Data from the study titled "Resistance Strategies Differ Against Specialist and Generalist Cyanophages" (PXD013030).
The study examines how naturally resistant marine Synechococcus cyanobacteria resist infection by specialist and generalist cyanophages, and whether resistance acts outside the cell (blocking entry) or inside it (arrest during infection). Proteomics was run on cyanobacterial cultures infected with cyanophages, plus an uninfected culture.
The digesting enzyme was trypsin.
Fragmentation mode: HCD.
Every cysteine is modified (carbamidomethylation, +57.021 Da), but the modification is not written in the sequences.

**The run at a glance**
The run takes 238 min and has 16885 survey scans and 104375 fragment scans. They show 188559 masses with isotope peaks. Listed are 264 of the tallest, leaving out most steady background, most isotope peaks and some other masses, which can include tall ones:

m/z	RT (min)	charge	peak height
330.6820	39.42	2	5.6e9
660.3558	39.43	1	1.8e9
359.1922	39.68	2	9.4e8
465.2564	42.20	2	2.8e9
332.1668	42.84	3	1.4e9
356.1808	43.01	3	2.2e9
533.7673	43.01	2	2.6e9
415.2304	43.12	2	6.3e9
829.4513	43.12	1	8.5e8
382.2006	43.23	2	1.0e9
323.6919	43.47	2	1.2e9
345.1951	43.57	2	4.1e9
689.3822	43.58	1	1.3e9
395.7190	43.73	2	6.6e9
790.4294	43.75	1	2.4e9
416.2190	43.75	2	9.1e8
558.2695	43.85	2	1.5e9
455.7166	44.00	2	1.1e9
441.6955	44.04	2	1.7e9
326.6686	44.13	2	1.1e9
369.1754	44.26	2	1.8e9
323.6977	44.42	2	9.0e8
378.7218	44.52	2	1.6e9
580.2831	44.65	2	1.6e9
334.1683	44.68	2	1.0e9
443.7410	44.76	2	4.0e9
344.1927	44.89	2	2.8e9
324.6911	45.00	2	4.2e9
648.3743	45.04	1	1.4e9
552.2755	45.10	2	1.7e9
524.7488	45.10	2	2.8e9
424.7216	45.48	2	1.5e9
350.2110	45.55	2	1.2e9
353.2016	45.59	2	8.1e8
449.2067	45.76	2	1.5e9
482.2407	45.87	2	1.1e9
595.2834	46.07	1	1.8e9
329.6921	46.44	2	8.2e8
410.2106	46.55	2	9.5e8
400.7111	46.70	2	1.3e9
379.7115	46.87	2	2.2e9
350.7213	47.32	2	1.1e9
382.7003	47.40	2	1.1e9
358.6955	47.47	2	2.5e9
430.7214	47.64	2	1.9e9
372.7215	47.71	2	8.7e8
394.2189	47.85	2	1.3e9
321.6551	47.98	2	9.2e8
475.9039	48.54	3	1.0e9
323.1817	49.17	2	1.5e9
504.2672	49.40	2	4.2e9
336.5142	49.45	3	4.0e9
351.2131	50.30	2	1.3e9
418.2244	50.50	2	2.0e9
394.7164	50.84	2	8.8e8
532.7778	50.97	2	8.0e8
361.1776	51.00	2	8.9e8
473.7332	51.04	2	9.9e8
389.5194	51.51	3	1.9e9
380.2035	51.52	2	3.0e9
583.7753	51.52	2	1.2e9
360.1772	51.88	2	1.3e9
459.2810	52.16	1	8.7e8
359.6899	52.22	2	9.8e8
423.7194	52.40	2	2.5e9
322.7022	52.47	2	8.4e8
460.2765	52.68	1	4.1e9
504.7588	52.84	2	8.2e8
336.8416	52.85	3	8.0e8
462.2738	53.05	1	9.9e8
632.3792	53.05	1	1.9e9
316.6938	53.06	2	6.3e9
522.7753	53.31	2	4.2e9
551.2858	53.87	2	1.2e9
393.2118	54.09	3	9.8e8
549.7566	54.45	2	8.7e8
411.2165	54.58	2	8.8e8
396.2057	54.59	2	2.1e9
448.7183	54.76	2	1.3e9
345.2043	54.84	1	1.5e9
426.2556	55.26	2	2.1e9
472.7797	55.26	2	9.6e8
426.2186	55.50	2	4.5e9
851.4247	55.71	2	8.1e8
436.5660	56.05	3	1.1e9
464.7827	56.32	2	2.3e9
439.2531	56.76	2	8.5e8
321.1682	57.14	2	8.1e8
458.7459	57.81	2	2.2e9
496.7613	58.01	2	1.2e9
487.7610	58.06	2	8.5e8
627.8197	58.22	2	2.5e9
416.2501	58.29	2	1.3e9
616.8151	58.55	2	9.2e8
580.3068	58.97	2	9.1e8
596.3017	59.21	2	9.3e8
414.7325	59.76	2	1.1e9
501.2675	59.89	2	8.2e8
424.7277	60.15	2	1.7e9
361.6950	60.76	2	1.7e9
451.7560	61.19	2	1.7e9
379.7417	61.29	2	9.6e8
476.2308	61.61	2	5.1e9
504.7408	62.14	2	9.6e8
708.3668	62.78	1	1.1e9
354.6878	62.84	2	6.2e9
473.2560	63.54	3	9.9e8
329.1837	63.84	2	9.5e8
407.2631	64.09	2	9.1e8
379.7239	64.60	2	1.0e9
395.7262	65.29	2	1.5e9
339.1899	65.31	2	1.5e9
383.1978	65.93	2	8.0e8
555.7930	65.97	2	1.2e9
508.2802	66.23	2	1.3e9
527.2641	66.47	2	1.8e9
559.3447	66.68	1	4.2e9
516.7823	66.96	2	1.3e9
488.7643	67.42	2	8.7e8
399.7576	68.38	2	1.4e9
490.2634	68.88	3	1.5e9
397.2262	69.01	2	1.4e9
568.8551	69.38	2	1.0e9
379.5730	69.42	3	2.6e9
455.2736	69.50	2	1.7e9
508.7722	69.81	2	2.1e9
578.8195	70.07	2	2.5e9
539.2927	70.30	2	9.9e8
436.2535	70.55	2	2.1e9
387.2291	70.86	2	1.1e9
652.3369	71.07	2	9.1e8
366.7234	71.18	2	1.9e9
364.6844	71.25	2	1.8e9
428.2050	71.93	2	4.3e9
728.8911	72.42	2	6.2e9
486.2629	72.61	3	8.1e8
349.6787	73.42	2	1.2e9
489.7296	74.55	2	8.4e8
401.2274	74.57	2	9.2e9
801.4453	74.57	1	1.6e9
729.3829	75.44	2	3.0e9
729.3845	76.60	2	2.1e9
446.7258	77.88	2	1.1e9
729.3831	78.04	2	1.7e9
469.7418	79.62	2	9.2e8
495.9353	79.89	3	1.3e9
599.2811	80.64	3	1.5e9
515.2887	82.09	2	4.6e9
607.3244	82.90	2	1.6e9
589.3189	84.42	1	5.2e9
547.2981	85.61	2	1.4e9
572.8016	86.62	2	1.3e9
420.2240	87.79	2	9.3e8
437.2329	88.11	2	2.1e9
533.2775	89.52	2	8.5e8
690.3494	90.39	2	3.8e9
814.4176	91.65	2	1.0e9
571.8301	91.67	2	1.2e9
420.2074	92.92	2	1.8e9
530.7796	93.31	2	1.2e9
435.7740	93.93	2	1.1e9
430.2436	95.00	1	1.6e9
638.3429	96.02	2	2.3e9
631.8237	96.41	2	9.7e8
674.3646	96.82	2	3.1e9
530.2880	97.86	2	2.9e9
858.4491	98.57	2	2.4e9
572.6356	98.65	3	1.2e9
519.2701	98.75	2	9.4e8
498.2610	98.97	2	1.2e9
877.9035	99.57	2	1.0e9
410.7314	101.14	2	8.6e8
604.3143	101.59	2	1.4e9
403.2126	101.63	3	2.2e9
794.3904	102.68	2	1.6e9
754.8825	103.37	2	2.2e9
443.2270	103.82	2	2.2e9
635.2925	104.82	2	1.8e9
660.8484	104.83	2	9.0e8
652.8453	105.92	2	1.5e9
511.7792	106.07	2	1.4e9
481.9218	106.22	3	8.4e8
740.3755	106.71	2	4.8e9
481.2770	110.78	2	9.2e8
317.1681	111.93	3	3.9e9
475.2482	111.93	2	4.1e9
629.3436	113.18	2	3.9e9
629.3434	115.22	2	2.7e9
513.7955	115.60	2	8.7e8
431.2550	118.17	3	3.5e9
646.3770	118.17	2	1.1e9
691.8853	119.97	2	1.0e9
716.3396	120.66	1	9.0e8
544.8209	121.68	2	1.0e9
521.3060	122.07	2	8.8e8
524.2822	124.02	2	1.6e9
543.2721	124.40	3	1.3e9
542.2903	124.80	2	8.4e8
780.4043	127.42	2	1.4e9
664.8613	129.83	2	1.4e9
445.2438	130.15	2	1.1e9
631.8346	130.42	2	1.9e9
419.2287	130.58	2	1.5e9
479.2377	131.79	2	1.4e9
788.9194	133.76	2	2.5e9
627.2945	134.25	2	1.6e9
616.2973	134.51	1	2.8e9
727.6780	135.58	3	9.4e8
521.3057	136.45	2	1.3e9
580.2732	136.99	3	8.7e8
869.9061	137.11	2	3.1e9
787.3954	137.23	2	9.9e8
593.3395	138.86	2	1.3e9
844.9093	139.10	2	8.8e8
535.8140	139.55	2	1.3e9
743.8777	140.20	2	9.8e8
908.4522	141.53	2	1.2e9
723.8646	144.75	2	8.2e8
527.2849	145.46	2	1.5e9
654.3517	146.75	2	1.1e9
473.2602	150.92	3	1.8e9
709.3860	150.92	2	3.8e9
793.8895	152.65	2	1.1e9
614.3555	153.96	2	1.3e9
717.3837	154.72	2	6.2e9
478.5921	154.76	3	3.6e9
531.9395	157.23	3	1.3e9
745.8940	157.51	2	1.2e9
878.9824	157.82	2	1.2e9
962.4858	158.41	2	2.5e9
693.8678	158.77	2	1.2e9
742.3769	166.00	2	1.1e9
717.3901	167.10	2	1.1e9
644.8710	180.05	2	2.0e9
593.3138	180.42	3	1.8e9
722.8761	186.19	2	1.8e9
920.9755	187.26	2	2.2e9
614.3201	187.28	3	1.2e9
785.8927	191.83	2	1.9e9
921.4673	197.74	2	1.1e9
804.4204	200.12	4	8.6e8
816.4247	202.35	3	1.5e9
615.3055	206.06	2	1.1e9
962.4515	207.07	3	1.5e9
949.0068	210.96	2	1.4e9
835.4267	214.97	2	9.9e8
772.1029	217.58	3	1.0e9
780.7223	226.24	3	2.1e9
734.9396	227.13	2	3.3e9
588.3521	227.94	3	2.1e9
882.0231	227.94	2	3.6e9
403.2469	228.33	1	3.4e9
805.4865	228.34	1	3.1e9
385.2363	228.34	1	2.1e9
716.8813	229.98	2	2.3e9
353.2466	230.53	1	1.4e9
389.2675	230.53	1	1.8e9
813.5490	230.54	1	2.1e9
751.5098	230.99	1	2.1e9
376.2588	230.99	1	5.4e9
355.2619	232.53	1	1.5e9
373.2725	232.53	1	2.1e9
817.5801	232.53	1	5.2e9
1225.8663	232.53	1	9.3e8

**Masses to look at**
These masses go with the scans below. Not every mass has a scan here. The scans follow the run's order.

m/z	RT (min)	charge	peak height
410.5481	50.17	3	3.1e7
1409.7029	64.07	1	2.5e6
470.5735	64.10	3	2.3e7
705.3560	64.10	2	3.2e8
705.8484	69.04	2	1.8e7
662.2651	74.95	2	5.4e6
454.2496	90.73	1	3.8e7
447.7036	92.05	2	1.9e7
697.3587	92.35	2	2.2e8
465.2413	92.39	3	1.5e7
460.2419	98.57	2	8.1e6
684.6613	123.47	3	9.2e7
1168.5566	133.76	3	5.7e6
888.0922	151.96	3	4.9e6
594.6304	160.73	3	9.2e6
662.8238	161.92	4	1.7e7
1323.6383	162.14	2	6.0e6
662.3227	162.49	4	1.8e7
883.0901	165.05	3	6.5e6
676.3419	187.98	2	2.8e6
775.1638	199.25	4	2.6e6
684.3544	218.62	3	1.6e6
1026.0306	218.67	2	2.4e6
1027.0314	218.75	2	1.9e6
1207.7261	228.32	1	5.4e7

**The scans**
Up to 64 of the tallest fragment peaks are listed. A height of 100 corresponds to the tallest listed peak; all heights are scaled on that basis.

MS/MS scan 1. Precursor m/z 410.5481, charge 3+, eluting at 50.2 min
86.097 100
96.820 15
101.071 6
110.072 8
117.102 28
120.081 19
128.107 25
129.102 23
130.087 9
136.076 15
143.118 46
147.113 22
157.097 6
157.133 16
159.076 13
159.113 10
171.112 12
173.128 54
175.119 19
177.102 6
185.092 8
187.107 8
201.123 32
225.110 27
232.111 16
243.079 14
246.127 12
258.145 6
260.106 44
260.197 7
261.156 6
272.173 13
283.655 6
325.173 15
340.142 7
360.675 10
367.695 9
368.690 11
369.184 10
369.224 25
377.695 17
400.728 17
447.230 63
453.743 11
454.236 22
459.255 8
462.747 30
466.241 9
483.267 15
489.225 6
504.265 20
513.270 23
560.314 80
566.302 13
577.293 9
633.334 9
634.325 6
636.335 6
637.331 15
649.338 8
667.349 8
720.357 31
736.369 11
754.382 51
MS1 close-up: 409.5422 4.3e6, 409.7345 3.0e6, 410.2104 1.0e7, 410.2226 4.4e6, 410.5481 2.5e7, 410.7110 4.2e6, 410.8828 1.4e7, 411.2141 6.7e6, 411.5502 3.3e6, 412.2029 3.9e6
Interpreted peaks: -
Likeliest peptide: no confident match

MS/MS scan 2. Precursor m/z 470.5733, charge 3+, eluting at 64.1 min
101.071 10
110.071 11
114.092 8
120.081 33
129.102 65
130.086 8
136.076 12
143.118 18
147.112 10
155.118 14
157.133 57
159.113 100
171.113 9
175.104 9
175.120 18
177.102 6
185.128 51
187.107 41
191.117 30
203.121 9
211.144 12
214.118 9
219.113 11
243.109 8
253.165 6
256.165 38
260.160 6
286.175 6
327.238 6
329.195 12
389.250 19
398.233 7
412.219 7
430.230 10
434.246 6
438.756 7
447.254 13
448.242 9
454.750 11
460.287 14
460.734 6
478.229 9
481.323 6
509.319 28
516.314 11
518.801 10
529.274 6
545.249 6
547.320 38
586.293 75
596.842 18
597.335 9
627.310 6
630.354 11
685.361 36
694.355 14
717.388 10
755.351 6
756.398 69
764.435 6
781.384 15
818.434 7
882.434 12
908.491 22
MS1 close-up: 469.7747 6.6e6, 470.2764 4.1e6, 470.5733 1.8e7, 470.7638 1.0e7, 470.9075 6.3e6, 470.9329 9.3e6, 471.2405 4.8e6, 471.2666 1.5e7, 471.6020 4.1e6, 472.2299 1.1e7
Interpreted peaks: {"175.120": "y1 +R", "389.250": "y3 +TI", "460.287": "y4 +A", "547.320": "y5 +S", "694.355": "y6 +M(ox)", "781.384": "y7 +S", "882.434": "y8 +T", "187.107": "b2 +SV", "286.175": "b3 +V", "630.354": "y6-CH4SO", "717.388": "y7-CH4SO", "818.434": "y8-CH4SO", "159.113": "a2", "101.071": "Imm-Q"}
Likeliest peptide: SVVNQTSM(ox)SATIR
Match probability: 0.99
Competing matches: none found
Further peaks fit a co-eluting peptide: ALAVGAEGPR [z=2] - b2 185.128, b3 256.165, y3 329.195, y5 529.274, y6 586.293, y7 685.361, y8 756.398

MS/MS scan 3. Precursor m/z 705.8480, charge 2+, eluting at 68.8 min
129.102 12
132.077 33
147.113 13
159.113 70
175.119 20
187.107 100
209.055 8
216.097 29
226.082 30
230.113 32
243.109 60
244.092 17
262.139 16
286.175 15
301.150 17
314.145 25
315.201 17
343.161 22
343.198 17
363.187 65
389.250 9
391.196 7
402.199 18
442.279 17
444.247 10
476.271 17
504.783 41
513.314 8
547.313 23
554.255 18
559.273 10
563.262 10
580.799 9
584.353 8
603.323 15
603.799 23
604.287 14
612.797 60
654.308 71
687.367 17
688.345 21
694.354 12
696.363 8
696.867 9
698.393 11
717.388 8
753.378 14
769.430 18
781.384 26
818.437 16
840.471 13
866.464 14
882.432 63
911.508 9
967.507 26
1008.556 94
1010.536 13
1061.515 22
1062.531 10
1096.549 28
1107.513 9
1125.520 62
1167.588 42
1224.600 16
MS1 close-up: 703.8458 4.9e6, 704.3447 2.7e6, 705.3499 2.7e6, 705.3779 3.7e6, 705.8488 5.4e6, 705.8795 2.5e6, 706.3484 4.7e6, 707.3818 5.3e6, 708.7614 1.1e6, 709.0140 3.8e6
Relative to scan 2, this peptide measures about 0.98 Da heavier. Recurring here: that scan's b2, b3, y1, y3, y5, y6, y7 and y8.
Interpreted peaks: {"175.119": "y1 +R", "389.250": "y3 +TI", "547.313": "y5 +SA", "694.354": "y6 +M(ox)", "781.384": "y7 +S", "391.196": "y7²⁺", "882.432": "y8 +T", "1125.520": "y10 +N(deam)Q", "563.262": "y10²⁺", "612.797": "y11²⁺ +V", "187.107": "b2 +SV", "286.175": "b3 +V", "442.279": "y4-H2O", "717.388": "y7-CH4SO", "818.437": "y8-CH4SO", "1061.515": "y10-CH4SO", "1107.513": "y10-H2O", "554.255": "y10-H2O²⁺", "580.799": "y11-CH4SO²⁺", "603.799": "y11-H2O²⁺", "604.287": "y11-NH3²⁺", "159.113": "a2", "343.161": "VN(deam)Q internal"}
Likeliest peptide: SVVN(deam)QTSM(ox)SATIR
Match probability: 0.80
Competing matches: SVVNQ(deam)TSM(ox)SATIR (confidence 0.20)
Too few site-determining ions to place the modification firmly.

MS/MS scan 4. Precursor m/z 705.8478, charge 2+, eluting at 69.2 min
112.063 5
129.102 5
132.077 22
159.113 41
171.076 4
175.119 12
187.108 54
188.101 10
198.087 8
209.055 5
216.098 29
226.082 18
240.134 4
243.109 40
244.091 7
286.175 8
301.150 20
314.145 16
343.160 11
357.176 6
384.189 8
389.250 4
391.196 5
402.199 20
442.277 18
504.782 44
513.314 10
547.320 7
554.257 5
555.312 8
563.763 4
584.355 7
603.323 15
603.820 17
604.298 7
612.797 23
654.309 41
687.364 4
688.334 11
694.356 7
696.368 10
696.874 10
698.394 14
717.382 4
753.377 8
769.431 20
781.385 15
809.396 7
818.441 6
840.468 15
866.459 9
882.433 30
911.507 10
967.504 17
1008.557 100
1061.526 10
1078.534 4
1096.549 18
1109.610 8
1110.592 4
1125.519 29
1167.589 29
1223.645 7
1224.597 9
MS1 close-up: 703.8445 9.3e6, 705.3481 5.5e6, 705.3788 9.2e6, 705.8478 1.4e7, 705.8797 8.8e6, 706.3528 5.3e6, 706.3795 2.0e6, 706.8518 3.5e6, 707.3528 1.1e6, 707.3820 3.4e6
Compared with scan 2, the neutral mass is about 0.98 Da heavier. Shared peaks include scan 2's b2, b3, y1, y3, y5, y6, y7 and y8.
Interpreted peaks: {"175.119": "y1 +R", "389.250": "y3 +TI", "547.320": "y5 +SA", "694.356": "y6 +M(ox)", "781.385": "y7 +S", "391.196": "y7²⁺", "882.433": "y8 +T", "1125.519": "y10 +N(deam)Q", "1224.597": "y11 +V", "612.797": "y11²⁺", "187.108": "b2 +SV", "286.175": "b3 +V", "442.277": "y4-H2O", "818.441": "y8-CH4SO", "1061.526": "y10-CH4SO", "554.257": "y10-H2O²⁺", "159.113": "a2", "343.160": "VN(deam)Q internal"}
Likeliest peptide: SVVN(deam)QTSM(ox)SATIR
Match probability: 0.85
Competing matches: SVVNQ(deam)TSM(ox)SATIR (confidence 0.15)
Too few site-determining ions to place the modification firmly.

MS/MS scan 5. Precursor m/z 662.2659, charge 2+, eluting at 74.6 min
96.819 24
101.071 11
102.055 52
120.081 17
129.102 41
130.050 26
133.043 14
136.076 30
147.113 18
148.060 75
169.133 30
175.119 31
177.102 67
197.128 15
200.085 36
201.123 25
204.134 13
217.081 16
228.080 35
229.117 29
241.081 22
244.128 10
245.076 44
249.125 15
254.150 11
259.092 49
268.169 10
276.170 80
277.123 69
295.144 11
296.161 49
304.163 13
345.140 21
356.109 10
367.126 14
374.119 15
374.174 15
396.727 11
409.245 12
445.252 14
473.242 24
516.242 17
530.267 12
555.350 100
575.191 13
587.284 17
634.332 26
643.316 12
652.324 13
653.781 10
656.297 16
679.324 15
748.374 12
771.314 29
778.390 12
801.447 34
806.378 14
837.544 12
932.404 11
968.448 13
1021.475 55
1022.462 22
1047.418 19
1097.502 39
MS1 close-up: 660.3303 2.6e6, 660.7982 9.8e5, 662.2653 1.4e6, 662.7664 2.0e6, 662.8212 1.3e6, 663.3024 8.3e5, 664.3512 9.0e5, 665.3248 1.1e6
Interpreted peaks: {"148.060": "y1 +E", "277.123": "b2 +LM(diox)", "374.174": "b3 +P", "473.242": "b4 +V", "530.267": "b5 +G", "587.284": "b6 +G", "932.404": "b9 +SEE", "1047.418": "b10 +D", "130.050": "y1-H2O", "259.092": "y2-H2O", "374.119": "y3-H2O", "249.125": "a2", "254.150": "PVG internal", "102.055": "Imm-E"}
Likeliest peptide: LM(diox)PVGGSEEDEE
Match probability: 0.90
Competing matches: none found

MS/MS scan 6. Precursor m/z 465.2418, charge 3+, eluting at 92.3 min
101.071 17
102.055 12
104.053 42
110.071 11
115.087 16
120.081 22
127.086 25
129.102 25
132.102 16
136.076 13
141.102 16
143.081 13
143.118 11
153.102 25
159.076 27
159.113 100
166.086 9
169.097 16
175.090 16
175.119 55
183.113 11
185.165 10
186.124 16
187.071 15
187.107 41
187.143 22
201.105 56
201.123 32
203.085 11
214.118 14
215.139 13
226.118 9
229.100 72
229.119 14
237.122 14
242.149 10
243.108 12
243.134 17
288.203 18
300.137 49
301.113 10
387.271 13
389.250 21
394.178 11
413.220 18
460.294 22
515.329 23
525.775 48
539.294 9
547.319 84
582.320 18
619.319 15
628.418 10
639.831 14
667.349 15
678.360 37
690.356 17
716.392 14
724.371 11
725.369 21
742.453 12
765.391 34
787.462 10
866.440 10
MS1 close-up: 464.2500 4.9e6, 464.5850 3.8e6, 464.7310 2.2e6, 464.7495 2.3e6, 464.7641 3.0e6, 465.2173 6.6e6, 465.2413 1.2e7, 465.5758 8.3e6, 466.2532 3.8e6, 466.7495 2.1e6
Against scan 2, the neutral mass is about 15.99 Da lighter. Recurring here: that scan's b2, y1, y3 and y5. Shifted by that mass: scan 2's y6 to 678.360, y7 to 765.391, y8 to 866.440.
Interpreted peaks: {"175.119": "y1 +R", "288.203": "y2 +I", "389.250": "y3 +T", "547.319": "y5 +SA", "678.360": "y6 +M", "765.391": "y7 +S", "866.440": "y8 +T", "187.107": "b2 +SV", "186.124": "y3-H2O²⁺", "169.097": "b2-H2O", "159.113": "a2", "101.071": "Imm-Q", "104.053": "Imm-M"}
Likeliest peptide: SVVNQTSMSATIR
Match probability: 0.99
Competing matches: none found

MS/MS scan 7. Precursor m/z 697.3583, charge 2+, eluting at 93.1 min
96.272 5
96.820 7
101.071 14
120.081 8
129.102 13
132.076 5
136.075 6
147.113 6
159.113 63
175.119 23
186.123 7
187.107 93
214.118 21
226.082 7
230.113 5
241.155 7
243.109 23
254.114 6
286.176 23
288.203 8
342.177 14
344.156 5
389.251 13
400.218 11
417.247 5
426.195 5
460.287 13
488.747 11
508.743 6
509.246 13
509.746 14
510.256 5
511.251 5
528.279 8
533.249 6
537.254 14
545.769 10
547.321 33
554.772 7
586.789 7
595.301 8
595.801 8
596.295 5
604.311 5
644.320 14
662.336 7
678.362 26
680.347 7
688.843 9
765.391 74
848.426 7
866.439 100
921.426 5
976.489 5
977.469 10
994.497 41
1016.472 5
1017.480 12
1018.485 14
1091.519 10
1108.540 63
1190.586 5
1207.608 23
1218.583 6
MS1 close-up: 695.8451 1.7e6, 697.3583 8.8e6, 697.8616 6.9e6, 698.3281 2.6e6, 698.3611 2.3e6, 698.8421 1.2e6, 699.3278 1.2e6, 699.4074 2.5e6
The same neutral mass as scan 6, in a different charge state. The peaks in common include that scan's b2, y1, y2, y3, y5, y6, y7 and y8.
Interpreted peaks: {"175.119": "y1 +R", "288.203": "y2 +I", "389.251": "y3 +T", "460.287": "y4 +A", "547.321": "y5 +S", "678.362": "y6 +M", "765.391": "y7 +S", "866.439": "y8 +T", "994.497": "y9 +Q", "1108.540": "y10 +N", "554.772": "y10²⁺", "1207.608": "y11 +V", "604.311": "y11²⁺", "187.107": "b2 +SV", "286.176": "b3 +V", "400.218": "b4 +N", "528.279": "b5 +Q", "848.426": "y8-H2O", "976.489": "y9-H2O", "977.469": "y9-NH3", "488.747": "y9-H2O²⁺", "1091.519": "y10-NH3", "545.769": "y10-H2O²⁺", "1190.586": "y11-NH3", "595.301": "y11-H2O²⁺", "511.251": "b5-NH3", "159.113": "a2", "688.843": "precursor-NH3²⁺", "186.123": "VN-CO internal", "214.118": "VN internal", "230.113": "QT internal", "243.109": "NQ internal", "342.177": "VNQ internal", "344.156": "NQT internal", "101.071": "Imm-Q", "595.801": "y11-H2O²⁺ M+1"}
Likeliest peptide: SVVNQTSMSATIR
Match probability: 0.99
Competing matches: none found

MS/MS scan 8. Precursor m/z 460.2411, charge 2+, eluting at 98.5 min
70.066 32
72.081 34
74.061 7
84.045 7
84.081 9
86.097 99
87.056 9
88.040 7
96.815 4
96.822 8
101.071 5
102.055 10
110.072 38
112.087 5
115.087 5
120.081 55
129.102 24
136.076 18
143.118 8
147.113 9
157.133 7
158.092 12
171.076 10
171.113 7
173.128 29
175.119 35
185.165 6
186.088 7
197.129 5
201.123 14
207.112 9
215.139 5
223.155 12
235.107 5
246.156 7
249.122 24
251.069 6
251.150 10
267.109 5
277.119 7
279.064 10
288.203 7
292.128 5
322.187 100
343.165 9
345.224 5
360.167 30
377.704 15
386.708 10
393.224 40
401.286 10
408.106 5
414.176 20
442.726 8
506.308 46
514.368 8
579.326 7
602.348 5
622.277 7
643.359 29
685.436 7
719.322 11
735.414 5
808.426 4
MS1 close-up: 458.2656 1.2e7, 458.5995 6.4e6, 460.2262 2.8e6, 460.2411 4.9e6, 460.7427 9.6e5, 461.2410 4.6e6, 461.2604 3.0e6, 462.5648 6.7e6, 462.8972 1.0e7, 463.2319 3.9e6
Interpreted peaks: {"175.119": "y1 +R", "246.156": "y2 +A", "393.224": "y3 +F", "506.308": "y4 +I", "322.187": "y5²⁺ +H", "386.708": "y6²⁺ +E", "277.119": "b2 +FE", "414.176": "b3 +H", "158.092": "y1-NH3", "377.704": "y6-H2O²⁺", "249.122": "a2", "223.155": "HI-CO internal", "251.150": "HI internal", "267.109": "EH internal", "84.045": "Imm-E-H2O", "86.097": "Imm-L/I", "102.055": "Imm-E", "110.072": "Imm-H", "112.087": "Imm-R-NH3", "120.081": "Imm-F"}
Likeliest peptide: FEHIFAR
Match probability: 0.99
Competing matches: none found

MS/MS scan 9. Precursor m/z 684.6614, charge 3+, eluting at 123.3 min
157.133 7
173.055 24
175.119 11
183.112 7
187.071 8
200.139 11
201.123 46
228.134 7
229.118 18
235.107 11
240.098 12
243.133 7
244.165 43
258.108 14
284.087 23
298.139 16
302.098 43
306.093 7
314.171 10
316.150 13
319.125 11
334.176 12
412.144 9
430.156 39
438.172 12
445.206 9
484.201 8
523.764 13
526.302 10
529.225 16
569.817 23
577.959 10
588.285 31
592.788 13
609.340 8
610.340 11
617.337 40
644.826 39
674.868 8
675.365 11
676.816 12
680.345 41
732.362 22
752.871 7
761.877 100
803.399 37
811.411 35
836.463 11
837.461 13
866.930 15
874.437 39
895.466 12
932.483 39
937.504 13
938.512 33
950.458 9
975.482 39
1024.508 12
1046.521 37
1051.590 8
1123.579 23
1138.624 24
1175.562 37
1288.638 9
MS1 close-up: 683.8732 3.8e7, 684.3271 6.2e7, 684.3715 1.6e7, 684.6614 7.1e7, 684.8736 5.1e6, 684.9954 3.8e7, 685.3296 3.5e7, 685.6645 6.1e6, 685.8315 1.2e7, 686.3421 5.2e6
Interpreted peaks: -
Likeliest peptide: no reliable match
Some peaks fit a peptide that may have been co-isolated: DGEQVYAIEATAADGEQKR [z=3] - b2 173.055, y1 175.119, b3 302.098, b4 430.156, b5 529.225, y5 617.337, y6 732.362, y7 803.399, y8 874.437, y9 975.482, y10 1046.521, y11 1175.562

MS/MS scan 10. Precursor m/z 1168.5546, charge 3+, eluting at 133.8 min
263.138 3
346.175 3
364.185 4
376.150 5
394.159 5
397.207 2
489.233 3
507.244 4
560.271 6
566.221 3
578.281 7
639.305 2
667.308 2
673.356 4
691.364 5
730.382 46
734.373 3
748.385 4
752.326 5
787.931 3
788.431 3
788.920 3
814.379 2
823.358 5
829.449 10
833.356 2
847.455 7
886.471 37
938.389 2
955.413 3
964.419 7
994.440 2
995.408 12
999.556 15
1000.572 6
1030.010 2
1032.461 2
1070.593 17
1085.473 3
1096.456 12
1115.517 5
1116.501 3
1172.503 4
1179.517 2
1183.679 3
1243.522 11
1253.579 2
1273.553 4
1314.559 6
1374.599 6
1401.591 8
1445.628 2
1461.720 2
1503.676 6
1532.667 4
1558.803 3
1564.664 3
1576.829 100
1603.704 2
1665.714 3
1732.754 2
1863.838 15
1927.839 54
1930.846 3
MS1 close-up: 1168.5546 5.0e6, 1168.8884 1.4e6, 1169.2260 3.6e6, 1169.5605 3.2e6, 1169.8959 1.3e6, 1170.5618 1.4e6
Interpreted peaks: {"566.221": "y4", "752.326": "y6 +SV", "823.358": "y7 +A", "938.389": "y8 +D", "995.408": "y9 +G", "1096.456": "y10 +T", "1243.522": "y11 +F", "1314.559": "y12 +A", "1401.591": "y13 +S", "1564.664": "y14 +Y", "1665.714": "y15 +T", "833.356": "y15²⁺", "1927.839": "y17 +YV", "964.419": "y17²⁺", "1032.461": "y10-CH4SO", "1863.838": "y17-CH4SO", "955.413": "y17-H2O²⁺", "346.175": "YVT-H2O internal", "364.185": "YVT internal"}
Likeliest peptide: MAACLRDMEIILRYVTYSAFTGDASVM(ox)EDR with an M+3 precursor
Match probability: 0.90
Competing matches: none found

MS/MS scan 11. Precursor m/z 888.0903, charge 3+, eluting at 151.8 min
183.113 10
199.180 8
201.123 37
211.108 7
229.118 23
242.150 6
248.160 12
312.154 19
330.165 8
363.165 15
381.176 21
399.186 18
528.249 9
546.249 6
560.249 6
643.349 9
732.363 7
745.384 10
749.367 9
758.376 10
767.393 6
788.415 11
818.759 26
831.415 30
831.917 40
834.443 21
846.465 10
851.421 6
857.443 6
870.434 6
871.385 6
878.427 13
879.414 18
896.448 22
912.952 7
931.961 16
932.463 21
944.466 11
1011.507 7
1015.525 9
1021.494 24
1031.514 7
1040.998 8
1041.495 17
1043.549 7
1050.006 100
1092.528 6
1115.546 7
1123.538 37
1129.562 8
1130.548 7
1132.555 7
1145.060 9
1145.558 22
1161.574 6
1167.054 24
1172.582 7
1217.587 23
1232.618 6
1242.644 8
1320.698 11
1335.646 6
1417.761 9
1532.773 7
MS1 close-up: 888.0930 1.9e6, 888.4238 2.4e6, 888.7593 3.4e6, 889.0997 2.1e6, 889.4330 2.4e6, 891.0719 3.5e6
Interpreted peaks: -
Likeliest peptide: unidentified

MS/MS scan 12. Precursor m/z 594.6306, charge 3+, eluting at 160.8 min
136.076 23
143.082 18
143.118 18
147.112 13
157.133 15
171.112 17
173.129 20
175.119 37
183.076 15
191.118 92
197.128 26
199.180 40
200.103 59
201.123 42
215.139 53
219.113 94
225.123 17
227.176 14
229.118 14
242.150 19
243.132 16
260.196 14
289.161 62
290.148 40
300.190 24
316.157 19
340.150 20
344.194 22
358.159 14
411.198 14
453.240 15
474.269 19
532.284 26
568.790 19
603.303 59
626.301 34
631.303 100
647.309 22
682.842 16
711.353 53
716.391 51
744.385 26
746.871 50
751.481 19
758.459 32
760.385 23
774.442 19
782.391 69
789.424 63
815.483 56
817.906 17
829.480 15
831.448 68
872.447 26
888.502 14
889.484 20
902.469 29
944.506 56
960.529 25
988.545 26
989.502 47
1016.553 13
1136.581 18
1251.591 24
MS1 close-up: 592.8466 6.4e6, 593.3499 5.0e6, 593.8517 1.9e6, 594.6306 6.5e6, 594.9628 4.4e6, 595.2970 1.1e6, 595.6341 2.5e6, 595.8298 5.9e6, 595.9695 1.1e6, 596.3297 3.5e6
Interpreted peaks: {"175.119": "y1 +R", "289.161": "y2 +N", "532.284": "y4 +KD", "647.309": "y5 +D", "760.385": "y6 +L", "902.469": "y8 +AA", "989.502": "y9 +S", "1136.581": "y10 +F", "568.790": "y10²⁺", "1251.591": "y11 +D", "626.301": "y11²⁺", "682.842": "y12²⁺ +L", "711.353": "y13²⁺ +G", "746.871": "y14²⁺ +A", "782.391": "y15²⁺ +A", "817.906": "y16²⁺ +A", "219.113": "b2 +FA", "290.148": "b3 +A", "191.118": "a2", "143.082": "AA internal", "143.118": "GL-CO internal", "171.112": "GL internal", "200.103": "AAG internal", "201.123": "LD-CO internal", "229.118": "LD internal", "242.150": "AGL internal"}
Likeliest peptide: FAAAGLDFSAALDKDNR
Match probability: 0.99
Competing matches: none found

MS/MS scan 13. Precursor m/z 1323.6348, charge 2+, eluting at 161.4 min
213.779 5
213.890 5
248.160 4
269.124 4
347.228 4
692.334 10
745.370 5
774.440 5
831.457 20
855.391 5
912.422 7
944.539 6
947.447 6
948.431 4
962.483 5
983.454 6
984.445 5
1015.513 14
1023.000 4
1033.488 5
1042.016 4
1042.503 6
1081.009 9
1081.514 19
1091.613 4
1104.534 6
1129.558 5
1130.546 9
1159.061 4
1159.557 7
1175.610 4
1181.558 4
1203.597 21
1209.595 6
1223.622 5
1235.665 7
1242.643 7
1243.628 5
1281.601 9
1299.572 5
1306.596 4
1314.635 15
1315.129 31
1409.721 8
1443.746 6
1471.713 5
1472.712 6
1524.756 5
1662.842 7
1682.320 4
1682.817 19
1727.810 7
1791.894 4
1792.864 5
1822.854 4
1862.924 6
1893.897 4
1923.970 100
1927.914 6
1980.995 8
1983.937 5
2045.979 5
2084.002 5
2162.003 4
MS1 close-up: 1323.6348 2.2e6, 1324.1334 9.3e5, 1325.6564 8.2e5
Interpreted peaks: {"248.160": "y2 +TK", "745.370": "y7", "1015.513": "y9 +NR", "1129.558": "y10 +N", "1242.643": "y11 +L", "1662.842": "y15", "1791.894": "y16 +E", "1862.924": "y17 +A", "1042.016": "y19²⁺ +GY", "1159.061": "y21²⁺ +SF", "1209.595": "y22²⁺ +T", "855.391": "b8", "984.445": "b9 +E", "1033.488": "y19-NH3²⁺", "1727.810": "b16-H2O", "1314.635": "precursor-H2O²⁺", "1315.129": "precursor-NH3²⁺", "1159.557": "y21²⁺ M+1"}
Likeliest peptide: EVTSFGYAESSFVLNNRPEAAETK
Match probability: 0.90
Competing matches: none found

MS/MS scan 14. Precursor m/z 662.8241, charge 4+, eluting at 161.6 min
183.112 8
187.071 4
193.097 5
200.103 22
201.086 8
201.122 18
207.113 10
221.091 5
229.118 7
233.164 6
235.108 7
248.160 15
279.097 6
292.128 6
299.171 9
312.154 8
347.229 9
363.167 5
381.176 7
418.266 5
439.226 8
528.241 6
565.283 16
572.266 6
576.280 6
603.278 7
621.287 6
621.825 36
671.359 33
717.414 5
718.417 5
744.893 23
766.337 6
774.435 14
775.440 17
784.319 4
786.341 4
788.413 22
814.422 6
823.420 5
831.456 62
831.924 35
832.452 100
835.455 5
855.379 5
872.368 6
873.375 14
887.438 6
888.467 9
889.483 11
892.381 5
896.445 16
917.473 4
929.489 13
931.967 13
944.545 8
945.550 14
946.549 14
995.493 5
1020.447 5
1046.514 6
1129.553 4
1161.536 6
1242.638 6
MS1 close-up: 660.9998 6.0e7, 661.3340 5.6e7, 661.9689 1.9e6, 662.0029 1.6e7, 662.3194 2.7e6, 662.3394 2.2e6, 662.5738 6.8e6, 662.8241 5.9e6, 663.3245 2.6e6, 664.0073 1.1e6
Interpreted peaks: {"248.160": "y2 +TK", "1129.553": "y10", "565.283": "y10²⁺", "1242.638": "y11 +L", "621.825": "y11²⁺", "671.359": "y12²⁺ +V", "744.893": "y13²⁺ +F", "788.413": "y14²⁺ +S", "831.924": "y15²⁺ +S", "896.445": "y16²⁺ +E", "931.967": "y17²⁺ +A", "229.118": "b2 +EV", "621.287": "b6", "855.379": "b8 +YA", "887.438": "y16-H2O²⁺", "312.154": "b3-H2O", "603.278": "b6-H2O", "766.337": "b7-H2O", "201.122": "a2", "292.128": "SFG internal"}
Likeliest peptide: EVTSFGYAESSFVLNNRPEAAETK with an M+2 precursor
Match probability: 0.90
Competing matches: none found

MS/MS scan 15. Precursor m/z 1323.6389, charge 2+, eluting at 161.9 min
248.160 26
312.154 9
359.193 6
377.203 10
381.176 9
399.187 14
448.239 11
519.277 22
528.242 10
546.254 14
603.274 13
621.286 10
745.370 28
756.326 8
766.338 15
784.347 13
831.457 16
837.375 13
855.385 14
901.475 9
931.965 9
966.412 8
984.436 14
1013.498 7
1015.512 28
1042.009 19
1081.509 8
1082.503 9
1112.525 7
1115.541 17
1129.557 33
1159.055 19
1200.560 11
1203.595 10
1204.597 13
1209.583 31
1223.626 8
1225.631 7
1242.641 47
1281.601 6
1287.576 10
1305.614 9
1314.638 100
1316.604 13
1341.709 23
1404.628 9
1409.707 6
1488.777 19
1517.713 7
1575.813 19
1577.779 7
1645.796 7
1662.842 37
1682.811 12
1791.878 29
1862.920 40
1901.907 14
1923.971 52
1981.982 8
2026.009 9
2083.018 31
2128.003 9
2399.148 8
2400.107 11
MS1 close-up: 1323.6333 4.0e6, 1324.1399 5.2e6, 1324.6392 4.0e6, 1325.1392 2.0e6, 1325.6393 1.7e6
The same precursor as scan 13 and at about the same time. Shared peaks include that scan's y10, y11, y15, y16, y17, y19²⁺, y21²⁺ and y22²⁺.
Interpreted peaks: {"248.160": "y2 +TK", "377.203": "y3 +E", "448.239": "y4 +A", "519.277": "y5 +A", "745.370": "y7 +PE", "901.475": "y8 +R", "1015.512": "y9 +N", "1129.557": "y10 +N", "1242.641": "y11 +L", "1341.709": "y12 +V", "1488.777": "y13 +F", "1575.813": "y14 +S", "1662.842": "y15 +S", "1791.878": "y16 +E", "1862.920": "y17 +A", "931.965": "y17²⁺", "1013.498": "y18²⁺ +Y", "2083.018": "y19 +G", "1042.009": "y19²⁺", "1115.541": "y20²⁺ +F", "1159.055": "y21²⁺ +S", "1209.583": "y22²⁺ +T", "621.286": "b6", "784.347": "b7 +Y", "855.385": "b8 +A", "984.436": "b9 +E", "1404.628": "b13", "1517.713": "b14 +L", "1901.907": "b17 +NNR", "2128.003": "b19 +PE", "359.193": "y3-H2O", "1112.525": "y10-NH3", "312.154": "b3-H2O", "399.187": "b4-H2O", "546.254": "b5-H2O", "603.274": "b6-H2O", "766.338": "b7-H2O", "837.375": "b8-H2O", "966.412": "b9-H2O", "1314.638": "precursor-H2O²⁺"}
Likeliest peptide: EVTSFGYAESSFVLNNRPEAAETK
Match probability: 0.99
Competing matches: none found

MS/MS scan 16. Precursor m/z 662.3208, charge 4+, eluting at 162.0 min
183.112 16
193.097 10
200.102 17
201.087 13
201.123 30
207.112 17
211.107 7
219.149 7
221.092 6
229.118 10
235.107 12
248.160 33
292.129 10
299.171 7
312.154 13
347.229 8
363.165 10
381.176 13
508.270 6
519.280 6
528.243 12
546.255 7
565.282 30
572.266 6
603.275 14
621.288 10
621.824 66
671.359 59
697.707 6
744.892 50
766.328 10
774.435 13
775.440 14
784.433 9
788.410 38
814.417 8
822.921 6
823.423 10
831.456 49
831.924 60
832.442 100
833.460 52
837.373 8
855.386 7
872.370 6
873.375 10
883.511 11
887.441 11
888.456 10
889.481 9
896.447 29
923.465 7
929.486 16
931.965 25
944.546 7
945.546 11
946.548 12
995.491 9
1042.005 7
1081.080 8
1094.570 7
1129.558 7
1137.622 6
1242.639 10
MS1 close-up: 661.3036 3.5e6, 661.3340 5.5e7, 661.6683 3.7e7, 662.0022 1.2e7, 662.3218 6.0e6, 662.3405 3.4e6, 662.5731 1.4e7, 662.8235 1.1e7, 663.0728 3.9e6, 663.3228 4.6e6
Same neutral mass as scan 13, at another charge. Recurring here: scan 13's b8, y2, y10, y11 and y19²⁺.
Interpreted peaks: {"248.160": "y2 +TK", "519.280": "y5 +AAE", "1129.558": "y10", "565.282": "y10²⁺", "1242.639": "y11 +L", "621.824": "y11²⁺", "671.359": "y12²⁺ +V", "744.892": "y13²⁺ +F", "788.410": "y14²⁺ +S", "831.924": "y15²⁺ +S", "896.447": "y16²⁺ +E", "931.965": "y17²⁺ +A", "1042.005": "y19²⁺ +GY", "229.118": "b2 +EV", "621.288": "b6", "855.386": "b8 +YA", "822.921": "y15-H2O²⁺", "887.441": "y16-H2O²⁺", "211.107": "b2-H2O", "312.154": "b3-H2O", "546.255": "b5-H2O", "603.275": "b6-H2O", "837.373": "b8-H2O", "201.123": "a2", "193.097": "GY-CO internal", "201.087": "AE internal", "207.112": "SF-CO internal", "221.092": "GY internal", "235.107": "SF internal", "292.129": "SFG internal", "823.423": "y15-H2O²⁺ M+1"}
Likeliest peptide: EVTSFGYAESSFVLNNRPEAAETK
Match probability: 0.99
Competing matches: none found

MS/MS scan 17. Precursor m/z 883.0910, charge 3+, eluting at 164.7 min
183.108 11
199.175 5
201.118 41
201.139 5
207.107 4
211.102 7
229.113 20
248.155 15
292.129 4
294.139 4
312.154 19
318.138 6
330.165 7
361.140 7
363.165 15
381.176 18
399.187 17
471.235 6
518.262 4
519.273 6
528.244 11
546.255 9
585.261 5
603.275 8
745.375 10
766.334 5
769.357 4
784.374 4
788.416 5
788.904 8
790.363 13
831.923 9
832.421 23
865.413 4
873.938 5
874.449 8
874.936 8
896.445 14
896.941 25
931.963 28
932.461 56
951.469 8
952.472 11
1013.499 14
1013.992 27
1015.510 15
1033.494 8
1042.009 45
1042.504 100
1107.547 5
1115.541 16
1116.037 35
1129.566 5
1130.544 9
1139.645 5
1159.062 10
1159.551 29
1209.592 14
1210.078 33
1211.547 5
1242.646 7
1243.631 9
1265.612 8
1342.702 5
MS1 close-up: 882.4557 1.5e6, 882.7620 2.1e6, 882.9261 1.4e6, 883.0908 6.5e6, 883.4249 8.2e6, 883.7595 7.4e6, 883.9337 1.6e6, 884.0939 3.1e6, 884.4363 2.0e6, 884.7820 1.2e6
Compared with scan 15, the neutral mass is about 0.99 Da heavier. The peaks in common include scan 15's y5 and y7. Shifted by that mass, divided by the ion's charge: that scan's y10 to 1130.544, y11 to 1243.631, y12 to 1342.702, y17²⁺ to 932.461, y18²⁺ to 1013.992.
Interpreted peaks: {"519.273": "y5", "745.375": "y7 +PE", "1130.544": "y10 +N(deam)NR", "1243.631": "y11 +L", "1342.702": "y12 +V", "788.904": "y14²⁺ +SF", "832.421": "y15²⁺ +S", "896.941": "y16²⁺ +E", "932.461": "y17²⁺ +A", "1013.992": "y18²⁺ +Y", "1042.504": "y19²⁺ +G", "1116.037": "y20²⁺ +F", "1159.551": "y21²⁺ +S", "1210.078": "y22²⁺ +T", "330.165": "b3 +EVT", "1033.494": "y19-H2O²⁺", "312.154": "b3-H2O", "399.187": "b4-H2O", "546.255": "b5-H2O", "603.275": "b6-H2O", "292.129": "SFG internal"}
Likeliest peptide: EVTSFGYAESSFVLN(deam)NRPEAAETK
Match probability: 0.90
Competing matches: EVTSFGYAESSFVLNN(deam)RPEAAETK (confidence 0.05)
Too few site-determining ions to place the modification firmly.

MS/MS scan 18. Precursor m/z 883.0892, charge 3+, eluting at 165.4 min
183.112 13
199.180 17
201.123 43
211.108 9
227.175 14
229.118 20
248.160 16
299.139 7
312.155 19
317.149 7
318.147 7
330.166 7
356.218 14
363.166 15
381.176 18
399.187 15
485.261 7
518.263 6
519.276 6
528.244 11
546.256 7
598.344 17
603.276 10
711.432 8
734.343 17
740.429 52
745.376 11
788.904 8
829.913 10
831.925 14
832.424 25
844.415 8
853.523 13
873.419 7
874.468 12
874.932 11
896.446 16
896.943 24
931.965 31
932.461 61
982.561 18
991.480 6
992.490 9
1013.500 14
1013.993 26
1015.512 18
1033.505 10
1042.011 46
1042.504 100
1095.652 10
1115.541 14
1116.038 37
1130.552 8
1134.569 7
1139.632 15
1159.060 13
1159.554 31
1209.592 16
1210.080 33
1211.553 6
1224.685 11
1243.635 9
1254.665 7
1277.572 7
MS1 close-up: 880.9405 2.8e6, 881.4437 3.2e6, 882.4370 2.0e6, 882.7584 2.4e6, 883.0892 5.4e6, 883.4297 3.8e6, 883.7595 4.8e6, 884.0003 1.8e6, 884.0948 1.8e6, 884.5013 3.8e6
The same precursor as scan 17. Recurring here: that scan's y15²⁺, y16²⁺, y17²⁺, y18²⁺, y19²⁺, y20²⁺, y21²⁺ and y22²⁺.
Interpreted peaks: {"248.160": "y2 +TK", "519.276": "y5 +AAE", "745.376": "y7 +PE", "1015.512": "y9 +NR", "1130.552": "y10 +N(deam)", "1243.635": "y11 +L", "788.904": "y14²⁺ +SFV", "832.424": "y15²⁺ +S", "896.943": "y16²⁺ +E", "932.461": "y17²⁺ +A", "1013.993": "y18²⁺ +Y", "1042.504": "y19²⁺ +G", "1116.038": "y20²⁺ +F", "1159.554": "y21²⁺ +S", "1210.080": "y22²⁺ +T", "229.118": "b2 +EV", "330.166": "b3 +T", "1033.505": "y19-H2O²⁺", "211.108": "b2-H2O", "312.155": "b3-H2O", "399.187": "b4-H2O", "546.256": "b5-H2O", "603.276": "b6-H2O", "991.480": "b18-H2O²⁺", "201.123": "a2"}
Likeliest peptide: EVTSFGYAESSFVLN(deam)NRPEAAETK
Match probability: 0.90
Competing matches: EVTSFGYAESSFVLNN(deam)RPEAAETK (confidence 0.05)
Too few site-determining ions to place the modification firmly.

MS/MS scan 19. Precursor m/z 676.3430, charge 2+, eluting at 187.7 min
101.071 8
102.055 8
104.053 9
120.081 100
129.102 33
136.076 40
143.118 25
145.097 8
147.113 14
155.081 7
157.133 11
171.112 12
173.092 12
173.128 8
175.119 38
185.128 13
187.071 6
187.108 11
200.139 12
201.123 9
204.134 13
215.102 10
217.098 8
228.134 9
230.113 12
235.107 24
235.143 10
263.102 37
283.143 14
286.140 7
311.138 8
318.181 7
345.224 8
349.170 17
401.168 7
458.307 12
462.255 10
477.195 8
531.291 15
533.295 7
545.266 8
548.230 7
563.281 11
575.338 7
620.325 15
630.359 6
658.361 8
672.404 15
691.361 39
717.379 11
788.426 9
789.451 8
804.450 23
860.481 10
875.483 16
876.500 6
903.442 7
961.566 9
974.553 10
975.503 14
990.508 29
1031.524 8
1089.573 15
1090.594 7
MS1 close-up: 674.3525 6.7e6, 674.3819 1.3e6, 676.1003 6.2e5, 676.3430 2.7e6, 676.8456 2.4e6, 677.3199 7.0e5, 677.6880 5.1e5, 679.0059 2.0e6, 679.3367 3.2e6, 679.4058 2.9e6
Interpreted peaks: {"147.113": "y1 +K", "349.170": "y3 +SD", "462.255": "y4 +I", "533.295": "y5 +A", "620.325": "y6 +S", "691.361": "y7 +A", "804.450": "y8 +I", "875.483": "y9 +A", "990.508": "y10 +D", "1089.573": "y11 +V", "263.102": "b2 +FD", "477.195": "b4 +VD", "548.230": "b5 +A", "129.102": "y1-H2O", "235.107": "a2", "230.113": "ASA internal", "286.140": "VDA internal", "401.168": "DVDA internal", "120.081": "Imm-F"}
Likeliest peptide: FDVDAIASAISDK
Match probability: 0.99
Competing matches: none found

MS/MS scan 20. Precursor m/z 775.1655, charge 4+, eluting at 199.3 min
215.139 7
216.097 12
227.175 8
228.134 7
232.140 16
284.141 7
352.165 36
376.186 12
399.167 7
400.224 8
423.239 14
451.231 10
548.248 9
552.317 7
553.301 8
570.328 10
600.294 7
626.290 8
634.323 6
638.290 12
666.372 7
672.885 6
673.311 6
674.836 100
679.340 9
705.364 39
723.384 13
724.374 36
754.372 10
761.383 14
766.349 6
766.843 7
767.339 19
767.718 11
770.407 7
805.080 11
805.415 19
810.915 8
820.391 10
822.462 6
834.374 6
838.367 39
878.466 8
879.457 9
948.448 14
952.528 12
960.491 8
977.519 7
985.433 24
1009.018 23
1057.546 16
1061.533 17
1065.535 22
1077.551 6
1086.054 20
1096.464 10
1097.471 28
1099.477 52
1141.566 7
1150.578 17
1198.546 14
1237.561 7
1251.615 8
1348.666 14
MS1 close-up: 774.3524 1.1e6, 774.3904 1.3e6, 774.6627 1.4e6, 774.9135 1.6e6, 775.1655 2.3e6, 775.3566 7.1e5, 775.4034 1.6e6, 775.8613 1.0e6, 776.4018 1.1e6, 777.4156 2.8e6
Interpreted peaks: {"754.372": "y13²⁺", "810.915": "y14²⁺ +L", "960.491": "y17²⁺ +GEL", "1009.018": "y18²⁺ +P", "1057.546": "y19²⁺ +P", "705.364": "y19³⁺", "1086.054": "y20²⁺ +G", "724.374": "y20³⁺", "1150.578": "y21²⁺ +E", "805.080": "y22³⁺ +L", "570.328": "b6", "216.097": "y4-NH3²⁺", "1077.551": "y20-NH3²⁺", "1141.566": "y21-H2O²⁺", "552.317": "b6-H2O", "553.301": "b6-NH3", "770.407": "precursor-NH3⁴⁺", "805.415": "y22³⁺ M+1"}
Likeliest peptide: IGLNTALLEGPPGELLIEKDKVM(ox)AEASDR with an M+2 precursor
Match probability: 0.90
Competing matches: none found

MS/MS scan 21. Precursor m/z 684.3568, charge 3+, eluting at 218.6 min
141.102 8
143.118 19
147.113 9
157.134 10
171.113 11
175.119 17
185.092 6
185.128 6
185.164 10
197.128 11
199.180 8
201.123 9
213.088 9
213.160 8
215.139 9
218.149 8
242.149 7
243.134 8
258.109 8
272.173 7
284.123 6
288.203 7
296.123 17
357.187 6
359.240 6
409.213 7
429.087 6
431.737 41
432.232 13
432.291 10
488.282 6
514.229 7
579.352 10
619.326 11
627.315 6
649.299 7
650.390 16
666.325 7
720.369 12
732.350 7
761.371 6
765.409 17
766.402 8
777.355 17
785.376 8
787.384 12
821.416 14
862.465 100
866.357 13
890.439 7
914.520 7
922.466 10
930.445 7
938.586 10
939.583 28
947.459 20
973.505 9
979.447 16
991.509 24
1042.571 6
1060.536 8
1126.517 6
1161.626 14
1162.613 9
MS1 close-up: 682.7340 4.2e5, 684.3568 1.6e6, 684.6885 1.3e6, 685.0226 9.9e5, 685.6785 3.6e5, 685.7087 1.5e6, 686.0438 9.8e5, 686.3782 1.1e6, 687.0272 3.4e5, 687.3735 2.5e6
Interpreted peaks: {"147.113": "y1 +K", "218.149": "y2 +A", "579.352": "y5 +FTL", "650.390": "y6 +A", "765.409": "y7 +D", "862.465": "y8 +P", "431.737": "y8²⁺", "991.509": "y9 +E", "766.402": "y14²⁺", "357.187": "b3 +LWG", "649.299": "b5 +YE", "777.355": "b6 +Q", "890.439": "b7 +L", "947.459": "b8 +G", "1060.536": "b9 +I", "201.123": "y2-NH3", "973.505": "y9-H2O", "272.173": "a2", "143.118": "LG-CO internal", "157.134": "LA-CO internal", "171.113": "LG internal", "185.092": "PD-CO internal", "185.128": "LA internal", "197.128": "TL-H2O internal", "213.088": "PD internal", "215.139": "TL internal", "242.149": "QL internal", "243.134": "IE internal", "258.109": "EQ internal", "284.123": "PDA internal"}
Likeliest peptide: LWGYEQLGIEPDAFTLAK
Match probability: 0.99
Competing matches: none found

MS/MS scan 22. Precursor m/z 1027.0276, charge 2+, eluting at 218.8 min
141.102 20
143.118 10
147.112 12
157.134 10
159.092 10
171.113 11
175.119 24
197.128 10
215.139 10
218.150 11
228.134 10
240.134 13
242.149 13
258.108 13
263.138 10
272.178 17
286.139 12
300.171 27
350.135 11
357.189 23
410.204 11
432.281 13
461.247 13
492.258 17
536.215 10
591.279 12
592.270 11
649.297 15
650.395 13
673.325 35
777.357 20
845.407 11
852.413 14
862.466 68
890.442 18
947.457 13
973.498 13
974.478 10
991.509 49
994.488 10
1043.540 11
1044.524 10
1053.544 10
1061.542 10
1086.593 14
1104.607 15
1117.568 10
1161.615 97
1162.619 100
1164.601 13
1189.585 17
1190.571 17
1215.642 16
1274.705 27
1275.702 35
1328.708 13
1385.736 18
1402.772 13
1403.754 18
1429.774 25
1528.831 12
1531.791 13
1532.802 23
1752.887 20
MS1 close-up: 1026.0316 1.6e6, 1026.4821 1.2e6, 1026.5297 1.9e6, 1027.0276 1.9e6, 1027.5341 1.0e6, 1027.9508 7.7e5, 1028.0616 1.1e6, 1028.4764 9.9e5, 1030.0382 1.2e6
Interpreted peaks: {"147.112": "y1 +K", "218.150": "y2 +A", "432.281": "y4 +TL", "650.395": "y6 +AF", "862.466": "y8 +PD", "991.509": "y9 +E", "1104.607": "y10 +I", "1161.615": "y11 +G", "1274.705": "y12 +L", "1402.772": "y13 +Q", "1531.791": "y14 +E", "300.171": "b2 +LW", "357.189": "b3 +G", "649.297": "b5 +YE", "777.357": "b6 +Q", "890.442": "b7 +L", "947.457": "b8 +G", "1189.585": "b10 +IE", "973.498": "y9-H2O", "974.478": "y9-NH3", "1086.593": "y10-H2O", "1385.736": "y13-NH3", "272.178": "a2", "143.118": "LG-CO internal", "171.113": "LG internal", "197.128": "TL-H2O internal", "215.139": "TL internal", "242.149": "QL internal", "258.108": "EQ internal", "350.135": "GYE internal", "536.215": "WGYE internal", "159.092": "Imm-W", "1162.619": "y11 M+1", "1275.702": "y12 M+1", "1532.802": "y14 M+1"}
Likeliest peptide: LWGYEQLGIEPDAFTLAK with an M+2 precursor
Match probability: 0.99
Competing matches: none found

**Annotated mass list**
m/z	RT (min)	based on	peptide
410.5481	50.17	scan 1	no label
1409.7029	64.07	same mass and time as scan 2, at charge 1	SVVNQTSM(ox)SATIR
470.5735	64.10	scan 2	SVVNQTSM(ox)SATIR
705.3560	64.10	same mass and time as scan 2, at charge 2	SVVNQTSM(ox)SATIR
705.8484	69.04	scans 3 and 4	SVVN(deam)QTSM(ox)SATIR (site uncertain)
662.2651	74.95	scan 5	LM(diox)PVGGSEEDEE
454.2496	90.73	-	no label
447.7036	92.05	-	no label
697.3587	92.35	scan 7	SVVNQTSMSATIR
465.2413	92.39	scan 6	SVVNQTSMSATIR
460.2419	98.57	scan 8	FEHIFAR
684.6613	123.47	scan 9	no label
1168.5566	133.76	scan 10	MAACLRDMEIILRYVTYSAFTGDASVM(ox)EDR with an M+3 precursor
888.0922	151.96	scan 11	no label
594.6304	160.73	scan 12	FAAAGLDFSAALDKDNR
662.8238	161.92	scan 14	EVTSFGYAESSFVLNNRPEAAETK with an M+2 precursor
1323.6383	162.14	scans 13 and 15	EVTSFGYAESSFVLNNRPEAAETK
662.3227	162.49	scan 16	EVTSFGYAESSFVLNNRPEAAETK
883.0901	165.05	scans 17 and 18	EVTSFGYAESSFVLN(deam)NRPEAAETK (site uncertain)
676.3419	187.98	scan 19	FDVDAIASAISDK
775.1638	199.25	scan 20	IGLNTALLEGPPGELLIEKDKVM(ox)AEASDR with an M+2 precursor
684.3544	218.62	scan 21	LWGYEQLGIEPDAFTLAK
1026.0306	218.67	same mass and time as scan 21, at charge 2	LWGYEQLGIEPDAFTLAK
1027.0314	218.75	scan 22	LWGYEQLGIEPDAFTLAK with an M+2 precursor
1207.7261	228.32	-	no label